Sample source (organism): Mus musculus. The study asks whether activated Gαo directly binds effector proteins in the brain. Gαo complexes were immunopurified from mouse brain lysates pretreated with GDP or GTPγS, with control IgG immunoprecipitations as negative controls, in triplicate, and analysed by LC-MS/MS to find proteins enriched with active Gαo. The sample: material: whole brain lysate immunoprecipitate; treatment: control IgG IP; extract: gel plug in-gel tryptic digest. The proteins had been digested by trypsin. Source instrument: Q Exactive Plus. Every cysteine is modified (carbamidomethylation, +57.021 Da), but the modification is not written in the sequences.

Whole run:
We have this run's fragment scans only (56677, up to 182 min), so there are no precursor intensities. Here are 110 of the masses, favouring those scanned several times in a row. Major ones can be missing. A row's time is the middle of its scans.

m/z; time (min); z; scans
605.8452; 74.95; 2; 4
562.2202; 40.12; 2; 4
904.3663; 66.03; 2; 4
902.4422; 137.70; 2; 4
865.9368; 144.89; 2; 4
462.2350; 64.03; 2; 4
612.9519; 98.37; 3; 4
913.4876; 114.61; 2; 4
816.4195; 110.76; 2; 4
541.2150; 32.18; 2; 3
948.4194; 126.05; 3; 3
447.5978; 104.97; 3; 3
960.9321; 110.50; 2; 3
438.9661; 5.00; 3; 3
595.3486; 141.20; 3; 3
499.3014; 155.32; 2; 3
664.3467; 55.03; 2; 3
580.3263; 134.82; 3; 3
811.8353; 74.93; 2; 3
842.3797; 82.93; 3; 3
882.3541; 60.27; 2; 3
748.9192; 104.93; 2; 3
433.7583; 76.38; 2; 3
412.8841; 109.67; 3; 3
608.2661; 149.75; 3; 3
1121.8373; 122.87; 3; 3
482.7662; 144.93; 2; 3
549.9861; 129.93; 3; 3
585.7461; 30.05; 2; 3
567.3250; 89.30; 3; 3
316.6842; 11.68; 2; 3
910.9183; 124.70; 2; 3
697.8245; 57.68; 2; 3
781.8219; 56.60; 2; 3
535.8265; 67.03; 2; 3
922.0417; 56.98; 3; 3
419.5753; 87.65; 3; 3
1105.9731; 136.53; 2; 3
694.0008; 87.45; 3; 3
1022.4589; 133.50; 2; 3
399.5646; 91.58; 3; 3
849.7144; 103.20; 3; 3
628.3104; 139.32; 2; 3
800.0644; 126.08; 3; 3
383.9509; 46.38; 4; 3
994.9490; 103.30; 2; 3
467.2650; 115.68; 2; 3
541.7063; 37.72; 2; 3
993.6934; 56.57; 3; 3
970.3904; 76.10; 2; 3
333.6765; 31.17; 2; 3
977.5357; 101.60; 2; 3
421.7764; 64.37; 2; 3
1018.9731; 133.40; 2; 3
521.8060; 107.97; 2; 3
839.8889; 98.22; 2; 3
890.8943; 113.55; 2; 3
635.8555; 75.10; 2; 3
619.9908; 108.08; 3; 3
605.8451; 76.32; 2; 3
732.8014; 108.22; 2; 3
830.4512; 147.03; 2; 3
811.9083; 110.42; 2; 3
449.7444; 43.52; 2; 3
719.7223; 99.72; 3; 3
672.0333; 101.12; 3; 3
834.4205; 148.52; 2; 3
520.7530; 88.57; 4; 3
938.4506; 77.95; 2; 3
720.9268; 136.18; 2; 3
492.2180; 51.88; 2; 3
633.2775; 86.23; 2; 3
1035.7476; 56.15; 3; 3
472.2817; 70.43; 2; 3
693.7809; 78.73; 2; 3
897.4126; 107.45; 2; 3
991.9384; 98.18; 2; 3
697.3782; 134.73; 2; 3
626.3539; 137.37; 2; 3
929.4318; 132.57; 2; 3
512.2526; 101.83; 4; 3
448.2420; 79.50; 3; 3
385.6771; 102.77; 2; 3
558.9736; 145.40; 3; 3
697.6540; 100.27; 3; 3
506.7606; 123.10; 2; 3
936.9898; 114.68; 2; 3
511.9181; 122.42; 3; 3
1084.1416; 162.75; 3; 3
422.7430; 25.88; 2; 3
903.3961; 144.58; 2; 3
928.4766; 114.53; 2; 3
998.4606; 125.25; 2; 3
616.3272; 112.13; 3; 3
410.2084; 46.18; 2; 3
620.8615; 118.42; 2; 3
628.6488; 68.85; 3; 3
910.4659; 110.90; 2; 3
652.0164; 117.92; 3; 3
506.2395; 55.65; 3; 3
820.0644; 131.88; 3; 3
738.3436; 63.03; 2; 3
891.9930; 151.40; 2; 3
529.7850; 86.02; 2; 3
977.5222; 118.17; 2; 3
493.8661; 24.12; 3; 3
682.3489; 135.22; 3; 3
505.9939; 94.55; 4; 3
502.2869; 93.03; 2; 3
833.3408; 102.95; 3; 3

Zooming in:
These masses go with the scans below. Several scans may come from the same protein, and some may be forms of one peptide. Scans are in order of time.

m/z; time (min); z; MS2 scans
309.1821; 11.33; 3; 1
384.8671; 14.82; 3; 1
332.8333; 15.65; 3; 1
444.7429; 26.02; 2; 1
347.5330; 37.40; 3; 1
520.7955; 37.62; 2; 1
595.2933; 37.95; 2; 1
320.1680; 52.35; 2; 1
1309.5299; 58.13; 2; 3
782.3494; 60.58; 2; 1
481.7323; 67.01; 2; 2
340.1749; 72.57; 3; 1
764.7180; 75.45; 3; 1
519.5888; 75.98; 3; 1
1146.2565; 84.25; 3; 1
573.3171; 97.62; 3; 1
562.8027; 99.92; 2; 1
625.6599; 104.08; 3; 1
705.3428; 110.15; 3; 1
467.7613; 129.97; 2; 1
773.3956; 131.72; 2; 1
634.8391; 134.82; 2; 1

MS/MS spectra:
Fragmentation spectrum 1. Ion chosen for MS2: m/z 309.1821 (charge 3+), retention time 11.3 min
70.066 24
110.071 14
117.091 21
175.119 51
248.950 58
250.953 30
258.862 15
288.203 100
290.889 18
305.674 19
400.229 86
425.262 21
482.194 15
Best candidate: RKDTHIR (prob. 0.99)
Source protein: Rab11 family-interacting protein 2 (Rab11fip2, G3XA57)
Peak assignments:
m/z 110.071: imm H
m/z 175.119: y1
m/z 288.203: y2
m/z 400.229: b3
m/z 425.262: y3

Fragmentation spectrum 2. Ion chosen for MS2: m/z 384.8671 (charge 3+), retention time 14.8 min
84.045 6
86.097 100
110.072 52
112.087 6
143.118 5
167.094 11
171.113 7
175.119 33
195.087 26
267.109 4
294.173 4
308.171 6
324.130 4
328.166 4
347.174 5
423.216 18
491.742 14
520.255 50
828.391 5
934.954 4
Best candidate: LGHEEQQRR (prob. 0.99)
Source protein: Reticulocalbin-2 (Rcn2, Q8BP92)
Peak assignments:
m/z 84.045: imm E-H2O
m/z 86.097: imm L/I
m/z 110.072: imm H
m/z 112.087: imm R-NH3
m/z 143.118: a2
m/z 167.094: GH-CO internal
m/z 171.113: b2
m/z 175.119: y1
m/z 195.087: GH internal
m/z 267.109: HE internal
m/z 294.173: y4 2+
m/z 308.171: b3
m/z 324.130: GHE internal
m/z 328.166: y7 3+
m/z 347.174: y8 3+
m/z 423.216: y6 2+
m/z 491.742: y7 2+
m/z 520.255: y8 2+
m/z 828.391: y6-NH3

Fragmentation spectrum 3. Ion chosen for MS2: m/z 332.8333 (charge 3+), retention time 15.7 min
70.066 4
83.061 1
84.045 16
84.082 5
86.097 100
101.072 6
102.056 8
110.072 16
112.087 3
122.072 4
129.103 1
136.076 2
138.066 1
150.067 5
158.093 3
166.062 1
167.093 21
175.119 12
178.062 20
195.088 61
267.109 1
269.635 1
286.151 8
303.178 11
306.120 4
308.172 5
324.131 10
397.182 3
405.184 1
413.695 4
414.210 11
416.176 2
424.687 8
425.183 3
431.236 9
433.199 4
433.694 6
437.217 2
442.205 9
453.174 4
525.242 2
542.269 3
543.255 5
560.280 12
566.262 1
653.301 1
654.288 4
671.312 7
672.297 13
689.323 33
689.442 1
Relative to scan 2, the neutral mass is about 156.10 Da lighter. Recurring here: that scan's b3 and y1. Moved by the same mass, divided by the ion's charge: that scan's y7 2+ to 413.695 (y6 2+ here), y8 2+ to 442.205 (y7 2+ here).
Best candidate: LGHEEQQR (prob. 0.99)
Source protein: Reticulocalbin-2 (Rcn2, Q8BP92)
Peak assignments:
m/z 84.045: imm E-H2O
m/z 86.097: imm L/I
m/z 101.072: imm Q
m/z 102.056: imm E
m/z 110.072: imm H
m/z 112.087: imm R-NH3
m/z 158.093: y1-NH3
m/z 167.093: GH-CO internal
m/z 175.119: y1
m/z 195.088: GH internal
m/z 267.109: HE internal
m/z 286.151: y2-NH3
m/z 303.178: y2
m/z 306.120: GHE-H2O internal
m/z 308.172: b3
m/z 324.131: GHE internal
m/z 405.184: y6-NH3 2+
m/z 413.695: y6 2+
m/z 414.210: y3-NH3
m/z 431.236: y3
m/z 433.199: y7-H2O 2+
m/z 433.694: y7-NH3 2+
m/z 437.217: b4
m/z 442.205: y7 2+
m/z 453.174: GHEE internal
m/z 542.269: y4-H2O
m/z 543.255: y4-NH3
m/z 560.280: y4
m/z 566.262: b5
m/z 671.312: y5-H2O
m/z 672.297: y5-NH3
m/z 689.323: y5

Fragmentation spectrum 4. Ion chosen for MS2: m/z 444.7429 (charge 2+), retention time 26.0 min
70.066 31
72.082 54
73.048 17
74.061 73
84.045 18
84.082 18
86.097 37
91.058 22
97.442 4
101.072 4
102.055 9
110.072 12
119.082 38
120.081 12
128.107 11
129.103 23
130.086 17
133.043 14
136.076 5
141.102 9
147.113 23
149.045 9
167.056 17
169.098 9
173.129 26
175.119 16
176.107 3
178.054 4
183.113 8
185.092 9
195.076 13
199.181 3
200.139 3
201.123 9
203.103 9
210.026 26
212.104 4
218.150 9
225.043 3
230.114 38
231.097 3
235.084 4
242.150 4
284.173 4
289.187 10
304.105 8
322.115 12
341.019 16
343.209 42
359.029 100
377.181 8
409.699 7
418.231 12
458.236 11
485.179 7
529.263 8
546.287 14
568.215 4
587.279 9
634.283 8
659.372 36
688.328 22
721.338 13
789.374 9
Best candidate: TQIQEAAK (prob. 0.99)
Source protein: Testican-2 (Spock2, Q9ER58)
Peak assignments:
m/z 74.061: a1
m/z 84.045: imm E-H2O
m/z 84.082: imm K-NH3
m/z 86.097: imm L/I
m/z 101.072: imm Q
m/z 102.055: imm E
m/z 129.103: y1-H2O
m/z 130.086: y1-NH3
m/z 147.113: y1
m/z 200.139: y2-H2O
m/z 201.123: y2-NH3
m/z 212.104: b2-H2O
m/z 218.150: y2
m/z 230.114: b2
m/z 289.187: y3
m/z 418.231: y4
m/z 529.263: y5-NH3
m/z 546.287: y5
m/z 659.372: y6

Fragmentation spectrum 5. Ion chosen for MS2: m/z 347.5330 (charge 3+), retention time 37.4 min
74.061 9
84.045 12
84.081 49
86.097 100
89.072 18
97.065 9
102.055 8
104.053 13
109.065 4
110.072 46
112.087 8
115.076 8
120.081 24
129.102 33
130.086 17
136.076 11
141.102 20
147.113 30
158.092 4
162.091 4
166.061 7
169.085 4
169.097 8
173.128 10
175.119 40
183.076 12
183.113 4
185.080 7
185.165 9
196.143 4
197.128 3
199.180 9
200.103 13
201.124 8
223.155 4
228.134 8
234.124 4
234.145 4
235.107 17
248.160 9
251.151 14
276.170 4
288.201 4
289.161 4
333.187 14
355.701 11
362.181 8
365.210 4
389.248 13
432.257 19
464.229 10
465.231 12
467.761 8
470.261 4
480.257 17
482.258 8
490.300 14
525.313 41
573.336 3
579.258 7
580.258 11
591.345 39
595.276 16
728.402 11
Best candidate: AQLHTTTLR (prob. 0.99)
Source protein: Fructosamine-3-kinase (Fn3k, Q9ER35)
Peak assignments:
m/z 74.061: imm T
m/z 84.045: imm Q-NH3
m/z 86.097: imm L/I
m/z 110.072: imm H
m/z 112.087: imm R-NH3
m/z 158.092: y1-NH3
m/z 175.119: y1
m/z 183.076: b2-NH3
m/z 200.103: b2
m/z 288.201: y2
m/z 355.701: y6-H2O 2+
m/z 389.248: y3
m/z 480.257: QLHT internal
m/z 490.300: y4
m/z 573.336: y5-H2O
m/z 591.345: y5
m/z 728.402: y6

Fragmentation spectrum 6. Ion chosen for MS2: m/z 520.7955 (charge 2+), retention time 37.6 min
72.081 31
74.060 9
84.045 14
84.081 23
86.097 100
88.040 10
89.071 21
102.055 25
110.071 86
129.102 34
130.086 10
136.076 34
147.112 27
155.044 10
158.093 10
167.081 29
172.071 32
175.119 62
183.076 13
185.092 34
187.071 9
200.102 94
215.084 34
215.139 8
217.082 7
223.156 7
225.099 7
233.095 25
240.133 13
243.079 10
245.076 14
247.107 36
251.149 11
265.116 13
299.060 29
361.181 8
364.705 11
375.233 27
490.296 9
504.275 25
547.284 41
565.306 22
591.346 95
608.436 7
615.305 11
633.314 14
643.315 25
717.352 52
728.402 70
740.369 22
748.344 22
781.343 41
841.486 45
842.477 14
Same neutral mass as scan 5, in a different charge state and at about the same time. The peaks in common include scan 5's b2, y1, y4, y5 and y6.
Best candidate: AQLHTTTLR (prob. 0.99)
Source protein: Fructosamine-3-kinase (Fn3k, Q9ER35)
Peak assignments:
m/z 74.060: imm T
m/z 84.045: imm Q-NH3
m/z 86.097: imm L/I
m/z 110.071: imm H
m/z 158.093: y1-NH3
m/z 175.119: y1
m/z 183.076: b2-NH3
m/z 200.102: b2
m/z 364.705: y6 2+
m/z 490.296: y4
m/z 591.346: y5
m/z 728.402: y6
m/z 841.486: y7

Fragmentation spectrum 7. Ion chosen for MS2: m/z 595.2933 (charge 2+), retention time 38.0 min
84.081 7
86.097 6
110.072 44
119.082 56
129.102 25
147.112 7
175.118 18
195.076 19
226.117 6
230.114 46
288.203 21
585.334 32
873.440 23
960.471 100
Best candidate: TQSSSNPAELR (prob. 0.99)
Source protein: Phosphatidylinositol 3-kinase regulatory subunit alpha (Pik3r1, P26450)
Peak assignments:
m/z 86.097: imm L/I
m/z 175.118: y1
m/z 230.114: b2
m/z 288.203: y2
m/z 585.334: y5
m/z 873.440: y8
m/z 960.471: y9

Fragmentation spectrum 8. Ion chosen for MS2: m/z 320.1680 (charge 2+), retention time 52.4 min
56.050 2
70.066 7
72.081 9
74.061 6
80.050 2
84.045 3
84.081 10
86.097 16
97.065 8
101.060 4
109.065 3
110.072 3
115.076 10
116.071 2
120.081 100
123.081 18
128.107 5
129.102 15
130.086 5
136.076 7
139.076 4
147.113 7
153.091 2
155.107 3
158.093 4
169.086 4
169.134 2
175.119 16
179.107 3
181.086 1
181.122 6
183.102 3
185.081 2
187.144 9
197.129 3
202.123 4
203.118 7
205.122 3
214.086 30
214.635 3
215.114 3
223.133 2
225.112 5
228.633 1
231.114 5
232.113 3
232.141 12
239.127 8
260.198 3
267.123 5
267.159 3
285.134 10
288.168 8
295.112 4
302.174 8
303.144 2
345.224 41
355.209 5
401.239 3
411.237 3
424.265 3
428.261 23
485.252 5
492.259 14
Best candidate: no peptide assigned

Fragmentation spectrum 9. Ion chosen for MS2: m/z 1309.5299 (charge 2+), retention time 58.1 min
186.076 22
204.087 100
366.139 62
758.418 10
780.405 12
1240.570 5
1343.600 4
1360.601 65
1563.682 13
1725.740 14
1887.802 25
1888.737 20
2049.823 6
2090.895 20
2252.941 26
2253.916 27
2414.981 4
Best candidate: no reliable match

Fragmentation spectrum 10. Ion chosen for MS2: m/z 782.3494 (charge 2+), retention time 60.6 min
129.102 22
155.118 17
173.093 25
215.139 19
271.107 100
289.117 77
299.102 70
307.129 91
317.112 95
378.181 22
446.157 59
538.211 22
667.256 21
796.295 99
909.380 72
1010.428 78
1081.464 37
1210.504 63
Best candidate: NVPEDVELEDM[Oxidation]EK at M+1 (prob. 0.90)
Source protein: EF-hand calcium binding domain 3 (Efcab3, A0A1D5RLM8)
Peak assignments:
m/z 129.102: y1-H2O
m/z 538.211: y4
m/z 667.256: y5
m/z 909.380: y7

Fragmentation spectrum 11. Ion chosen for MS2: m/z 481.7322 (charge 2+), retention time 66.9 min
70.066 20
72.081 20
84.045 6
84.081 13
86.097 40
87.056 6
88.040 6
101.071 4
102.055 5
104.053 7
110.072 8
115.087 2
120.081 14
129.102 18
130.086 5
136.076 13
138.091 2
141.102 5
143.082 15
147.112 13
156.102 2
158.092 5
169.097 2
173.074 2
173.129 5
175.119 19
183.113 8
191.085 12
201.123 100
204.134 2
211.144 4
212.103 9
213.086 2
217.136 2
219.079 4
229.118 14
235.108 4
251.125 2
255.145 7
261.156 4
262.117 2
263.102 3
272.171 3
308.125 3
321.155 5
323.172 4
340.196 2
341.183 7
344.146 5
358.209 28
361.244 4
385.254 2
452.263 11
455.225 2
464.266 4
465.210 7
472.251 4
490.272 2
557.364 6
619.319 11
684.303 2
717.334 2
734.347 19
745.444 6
Best candidate: DLDFNPNK (prob. 0.99)
Source protein: EARP and GARP complex-interacting protein 1 (Eipr1, Q8K0G5)
Peak assignments:
m/z 70.066: imm P
m/z 84.081: imm K-NH3
m/z 86.097: imm L/I
m/z 87.056: imm N
m/z 88.040: a1
m/z 120.081: imm F
m/z 129.102: y1-H2O
m/z 130.086: y1-NH3
m/z 147.112: y1
m/z 201.123: a2
m/z 212.103: NP internal
m/z 229.118: b2
m/z 235.108: DF-CO internal
m/z 261.156: y2
m/z 262.117: FN internal
m/z 263.102: DF internal
m/z 340.196: y3-H2O
m/z 341.183: y3-NH3
m/z 344.146: b3
m/z 358.209: y3
m/z 455.225: y4-NH3
m/z 472.251: y4
m/z 619.319: y5
m/z 684.303: b6-H2O
m/z 734.347: y6

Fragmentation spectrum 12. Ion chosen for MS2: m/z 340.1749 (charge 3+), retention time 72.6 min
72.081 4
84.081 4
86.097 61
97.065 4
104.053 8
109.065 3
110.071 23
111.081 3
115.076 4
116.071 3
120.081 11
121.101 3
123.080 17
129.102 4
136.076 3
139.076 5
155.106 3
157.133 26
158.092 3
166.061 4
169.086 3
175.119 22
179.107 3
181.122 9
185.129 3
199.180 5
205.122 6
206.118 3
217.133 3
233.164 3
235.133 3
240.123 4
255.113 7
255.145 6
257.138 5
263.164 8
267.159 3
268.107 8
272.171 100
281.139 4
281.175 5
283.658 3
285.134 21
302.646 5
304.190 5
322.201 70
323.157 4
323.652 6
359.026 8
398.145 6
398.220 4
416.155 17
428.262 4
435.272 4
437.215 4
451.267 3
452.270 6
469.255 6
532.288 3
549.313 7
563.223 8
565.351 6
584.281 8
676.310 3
Best candidate: ALFHYDPR (prob. 0.95)
Source protein: MAGUK p55 subfamily member 3 (Mpp3, O88910)
Peak assignments:
m/z 86.097: imm L/I
m/z 110.071: imm H
m/z 120.081: imm F
m/z 136.076: imm Y
m/z 157.133: a2
m/z 158.092: y1-NH3
m/z 175.119: y1
m/z 185.129: b2
m/z 235.133: b4 2+
m/z 255.145: y2-NH3
m/z 257.138: FH-CO internal
m/z 272.171: y2
m/z 285.134: FH internal
m/z 398.220: LFH internal
m/z 416.155: HYD internal
m/z 469.255: b4
m/z 563.223: FHYD internal

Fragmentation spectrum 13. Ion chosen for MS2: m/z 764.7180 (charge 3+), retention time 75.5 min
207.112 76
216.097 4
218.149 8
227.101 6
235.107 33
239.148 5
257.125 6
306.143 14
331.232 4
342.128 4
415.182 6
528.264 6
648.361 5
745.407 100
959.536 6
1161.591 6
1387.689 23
Best candidate: SFASQQQKPEDSTIPSTELAK (prob. 0.90)
Source protein: 26S proteasome non-ATPase regulatory subunit 8 (Psmd8, Q9CX56)
Peak assignments:
m/z 207.112: a2
m/z 216.097: SQ internal
m/z 218.149: y2
m/z 227.101: PE internal
m/z 235.107: b2
m/z 257.125: QQ internal
m/z 306.143: b3
m/z 331.232: y3
m/z 342.128: PED internal
m/z 415.182: PSTE internal
m/z 528.264: PSTEL internal
m/z 745.407: y7
m/z 959.536: y9
m/z 1161.591: y11
m/z 1387.689: y13

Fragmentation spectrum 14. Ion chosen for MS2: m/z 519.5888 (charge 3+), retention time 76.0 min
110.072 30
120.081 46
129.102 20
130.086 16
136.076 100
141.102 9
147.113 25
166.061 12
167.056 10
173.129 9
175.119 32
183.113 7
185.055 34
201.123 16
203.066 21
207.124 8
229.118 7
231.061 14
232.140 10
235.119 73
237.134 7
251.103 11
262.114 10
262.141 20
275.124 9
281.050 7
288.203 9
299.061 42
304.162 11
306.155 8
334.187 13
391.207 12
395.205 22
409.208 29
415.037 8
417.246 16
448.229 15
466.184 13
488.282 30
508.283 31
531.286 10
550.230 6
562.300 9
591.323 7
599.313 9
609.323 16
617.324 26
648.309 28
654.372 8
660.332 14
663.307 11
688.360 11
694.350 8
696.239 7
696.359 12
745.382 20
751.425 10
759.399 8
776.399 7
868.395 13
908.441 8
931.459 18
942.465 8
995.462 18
Best candidate: IDPHVPNEM[Oxidation]LYGR (prob. 0.99)
Source protein: Glutathione S-transferase LANCL1 (Lancl1, O89112)
Peak assignments:
m/z 110.072: imm H
m/z 136.076: imm Y
m/z 175.119: y1
m/z 201.123: a2
m/z 229.118: b2
m/z 232.140: y2
m/z 334.187: PHV internal
m/z 395.205: y3
m/z 448.229: HVPN internal
m/z 508.283: y4
m/z 562.300: b5
m/z 591.323: y5-CH4SO
m/z 663.307: b11 2+
m/z 931.459: y8-CH4SO
m/z 995.462: y8
Looks chimeric with: DDPHACYSTVFDK (3+), giving y1 147.113, b2 231.061, y2 262.141, y3 409.208, y5 609.323, b6 696.239, y6 696.359

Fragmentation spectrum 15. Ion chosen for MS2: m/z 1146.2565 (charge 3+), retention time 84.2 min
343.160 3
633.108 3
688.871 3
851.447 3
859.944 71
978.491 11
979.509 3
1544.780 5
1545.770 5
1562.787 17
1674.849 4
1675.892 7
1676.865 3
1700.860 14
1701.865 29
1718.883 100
Best candidate: ALQAAGPGRPAEGAWERPARTGLLTCFSWGPR (prob. 0.60); PVTPSPSLPSHSTQGGVAHLSPNRPTWVCGRR at M+1 (prob. 0.05)
The evidence is split between these peptides.
Source protein: C2orf72-like C-terminal domain-containing protein (2810459M11Rik, B7ZMV2), if the peptide is right
Peak assignments (top candidate):
m/z 851.447: y15-NH3 2+
m/z 859.944: b17 2+
m/z 1544.780: b16-H2O
m/z 1545.770: b16-NH3
m/z 1562.787: b16
m/z 1674.849: y31-NH3 2+
m/z 1700.860: b17-H2O
m/z 1701.865: b17-NH3
m/z 1718.883: b17

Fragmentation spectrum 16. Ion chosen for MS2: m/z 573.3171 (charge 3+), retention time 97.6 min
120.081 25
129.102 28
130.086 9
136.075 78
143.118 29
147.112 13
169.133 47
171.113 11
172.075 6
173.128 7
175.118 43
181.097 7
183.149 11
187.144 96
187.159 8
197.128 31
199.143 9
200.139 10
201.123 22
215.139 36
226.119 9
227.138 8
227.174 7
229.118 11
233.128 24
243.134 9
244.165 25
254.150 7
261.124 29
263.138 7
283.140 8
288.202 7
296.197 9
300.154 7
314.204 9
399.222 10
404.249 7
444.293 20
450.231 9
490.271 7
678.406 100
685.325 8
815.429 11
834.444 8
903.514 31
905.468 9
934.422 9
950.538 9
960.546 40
Best candidate: YPVGIEVGPQPHGVLR (prob. 0.90)
Source protein: Aspartoacylase (Aspa, Q8R3P0)
Peak assignments:
m/z 136.075: imm Y
m/z 175.118: y1
m/z 233.128: a2
m/z 254.150: PVG internal
m/z 261.124: b2
m/z 283.140: GPQ internal
m/z 288.202: y2
m/z 300.154: GIE internal
m/z 399.222: VGIE internal
m/z 444.293: y4
m/z 678.406: y6
m/z 815.429: b8
m/z 903.514: y8
m/z 960.546: y9

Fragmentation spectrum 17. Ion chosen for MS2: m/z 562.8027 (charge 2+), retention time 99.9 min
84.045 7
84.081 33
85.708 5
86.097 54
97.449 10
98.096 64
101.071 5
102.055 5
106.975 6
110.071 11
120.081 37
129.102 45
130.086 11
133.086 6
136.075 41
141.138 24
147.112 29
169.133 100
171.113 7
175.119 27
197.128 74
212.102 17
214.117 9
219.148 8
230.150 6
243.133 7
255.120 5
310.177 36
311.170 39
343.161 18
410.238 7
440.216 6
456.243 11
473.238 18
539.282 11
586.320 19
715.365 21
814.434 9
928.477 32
Best candidate: [Delta:H(2)C(2)]-VANVELYYK (prob. 0.90)
Source protein: Clathrin heavy chain 1 (Cltc, Q68FD5)
Peak assignments:
m/z 84.045: imm E-H2O
m/z 84.081: imm K-NH3
m/z 86.097: imm L/I
m/z 98.096: a1
m/z 102.055: imm E
m/z 129.102: y1-H2O
m/z 130.086: y1-NH3
m/z 136.075: imm Y
m/z 147.112: y1
m/z 169.133: a2
m/z 197.128: b2
m/z 214.117: NV internal
m/z 243.133: EL internal
m/z 310.177: y2
m/z 311.170: b3
m/z 343.161: NVE internal
m/z 410.238: b4
m/z 440.216: LYY internal
m/z 456.243: NVEL internal
m/z 473.238: y3
m/z 539.282: b5
m/z 586.320: y4
m/z 715.365: y5
m/z 814.434: y6
m/z 928.477: y7

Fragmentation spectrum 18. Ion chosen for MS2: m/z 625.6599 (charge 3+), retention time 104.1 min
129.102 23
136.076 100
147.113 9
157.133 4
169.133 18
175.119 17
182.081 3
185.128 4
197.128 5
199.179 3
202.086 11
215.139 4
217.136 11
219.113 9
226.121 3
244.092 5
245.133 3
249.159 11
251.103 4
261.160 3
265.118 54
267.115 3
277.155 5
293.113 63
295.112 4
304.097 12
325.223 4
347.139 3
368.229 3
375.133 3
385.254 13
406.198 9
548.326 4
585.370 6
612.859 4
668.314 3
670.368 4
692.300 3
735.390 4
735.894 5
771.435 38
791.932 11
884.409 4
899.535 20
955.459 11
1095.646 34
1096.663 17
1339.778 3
Best candidate: YEIMDGAPVKGESIPIR (prob. 0.99)
Source protein: Vacuolar protein sorting-associated protein 26A (Vps26a, P40336)
Peak assignments:
m/z 136.076: imm Y
m/z 169.133: PV-CO internal
m/z 175.119: y1
m/z 197.128: PV internal
m/z 217.136: IM-CO internal
m/z 244.092: DGA internal
m/z 245.133: IM internal
m/z 265.118: a2
m/z 293.113: b2
m/z 304.097: MDG internal
m/z 325.223: PVK internal
m/z 368.229: y3-NH3
m/z 375.133: MDGA internal
m/z 385.254: y3
m/z 406.198: b3
m/z 548.326: y10 2+
m/z 585.370: y5
m/z 735.390: y14 2+
m/z 735.894: y14 2+ 13C
m/z 771.435: y7
m/z 791.932: y15 2+
m/z 899.535: y8
m/z 1095.646: y10

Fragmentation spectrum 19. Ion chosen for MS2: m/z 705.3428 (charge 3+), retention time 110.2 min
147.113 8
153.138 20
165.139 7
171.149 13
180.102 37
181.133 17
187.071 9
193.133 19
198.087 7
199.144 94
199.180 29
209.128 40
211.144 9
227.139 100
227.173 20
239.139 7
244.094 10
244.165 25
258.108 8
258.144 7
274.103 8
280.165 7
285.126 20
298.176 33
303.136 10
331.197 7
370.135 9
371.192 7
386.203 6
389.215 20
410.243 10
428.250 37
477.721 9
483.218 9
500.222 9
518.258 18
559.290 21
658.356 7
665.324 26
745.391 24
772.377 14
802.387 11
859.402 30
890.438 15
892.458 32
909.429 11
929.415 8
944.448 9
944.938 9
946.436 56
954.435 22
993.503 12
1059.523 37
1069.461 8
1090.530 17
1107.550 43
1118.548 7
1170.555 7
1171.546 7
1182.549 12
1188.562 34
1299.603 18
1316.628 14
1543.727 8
Best candidate: no peptide assigned

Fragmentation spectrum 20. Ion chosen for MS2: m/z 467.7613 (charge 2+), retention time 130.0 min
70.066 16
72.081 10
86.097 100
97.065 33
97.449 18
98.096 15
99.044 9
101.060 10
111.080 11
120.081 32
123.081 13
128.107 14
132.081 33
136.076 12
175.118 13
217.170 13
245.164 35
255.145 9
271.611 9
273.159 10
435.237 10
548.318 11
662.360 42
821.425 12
Best candidate: no confident match

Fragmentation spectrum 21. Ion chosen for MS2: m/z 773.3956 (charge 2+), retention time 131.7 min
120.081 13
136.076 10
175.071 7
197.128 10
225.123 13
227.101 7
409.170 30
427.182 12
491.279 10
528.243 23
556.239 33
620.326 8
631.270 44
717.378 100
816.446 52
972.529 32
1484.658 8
Best candidate: [Gln->pyro-Glu]-QIDSFGVVPESGSLK (prob. 0.99)
Source protein: Rab11 family-interacting protein 2 (Rab11fip2, G3XA57)
Peak assignments:
m/z 120.081: imm F
m/z 197.128: a2
m/z 225.123: b2
m/z 227.101: PE internal
m/z 409.170: b4-H2O
m/z 427.182: b4
m/z 491.279: y5
m/z 556.239: b5-H2O
m/z 620.326: y6
m/z 631.270: b6
m/z 717.378: y7
m/z 816.446: y8
m/z 972.529: y10

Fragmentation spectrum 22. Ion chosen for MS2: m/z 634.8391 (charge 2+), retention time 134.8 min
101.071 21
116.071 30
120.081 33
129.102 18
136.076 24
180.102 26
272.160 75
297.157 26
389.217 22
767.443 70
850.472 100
Best candidate: SALM[Oxidation]PAQLFFK (prob. 0.60)
Source protein: Phosphatidylinositol 3-kinase catalytic subunit type 3 (Pik3c3, Q6PF93), if the peptide is right
Peak assignments:
m/z 101.071: imm Q
m/z 120.081: imm F
m/z 129.102: y1-H2O
m/z 272.160: b3
m/z 297.157: PAQ internal
m/z 389.217: QLF internal
m/z 850.472: y7

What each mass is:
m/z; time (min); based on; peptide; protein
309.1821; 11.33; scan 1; RKDTHIR; Rab11fip2
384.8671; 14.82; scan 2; LGHEEQQRR; Rcn2
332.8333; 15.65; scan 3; LGHEEQQR; Rcn2
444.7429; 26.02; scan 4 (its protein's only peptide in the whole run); TQIQEAAK; Spock2 (rests on one peptide)
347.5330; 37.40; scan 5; AQLHTTTLR; Fn3k
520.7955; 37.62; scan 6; AQLHTTTLR; Fn3k
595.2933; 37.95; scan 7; TQSSSNPAELR; Pik3r1
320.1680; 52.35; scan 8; no label; -
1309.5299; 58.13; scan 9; no label; -
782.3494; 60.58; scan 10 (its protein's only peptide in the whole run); NVPEDVELEDM[Oxidation]EK at M+1; Efcab3 (rests on one peptide)
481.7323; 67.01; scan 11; DLDFNPNK; Eipr1
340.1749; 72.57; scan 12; ALFHYDPR; Mpp3
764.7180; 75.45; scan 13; SFASQQQKPEDSTIPSTELAK; Psmd8
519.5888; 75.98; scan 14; IDPHVPNEM[Oxidation]LYGR; Lancl1
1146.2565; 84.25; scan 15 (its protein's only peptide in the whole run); ALQAAGPGRPAEGAWERPARTGLLTCFSWGPR (uncertain); C2orf72-like C-terminal domain-containing protein (B7ZMV2), if the peptide is right (rests on one peptide)
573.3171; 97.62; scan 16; YPVGIEVGPQPHGVLR; Aspa
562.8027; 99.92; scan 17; [Delta:H(2)C(2)]-VANVELYYK; Cltc
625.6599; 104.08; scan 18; YEIMDGAPVKGESIPIR; Vps26a
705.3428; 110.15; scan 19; no label; -
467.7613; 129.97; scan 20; no label; -
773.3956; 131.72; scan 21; [Gln->pyro-Glu]-QIDSFGVVPESGSLK; Rab11fip2
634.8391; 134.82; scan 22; SALM[Oxidation]PAQLFFK (uncertain); Pik3c3, if the peptide is right

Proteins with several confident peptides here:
- Scans 1 and 21: 2 peptides of Rab11 family-interacting protein 2 (Rab11fip2, G3XA57). These scans cover residues 255-269 and 469-475 of its 512 residues.
- Scans 2 and 3: 2 peptides of Reticulocalbin-2 (Rcn2, Q8BP92). These scans cover residues 60-68 of its 320 residues.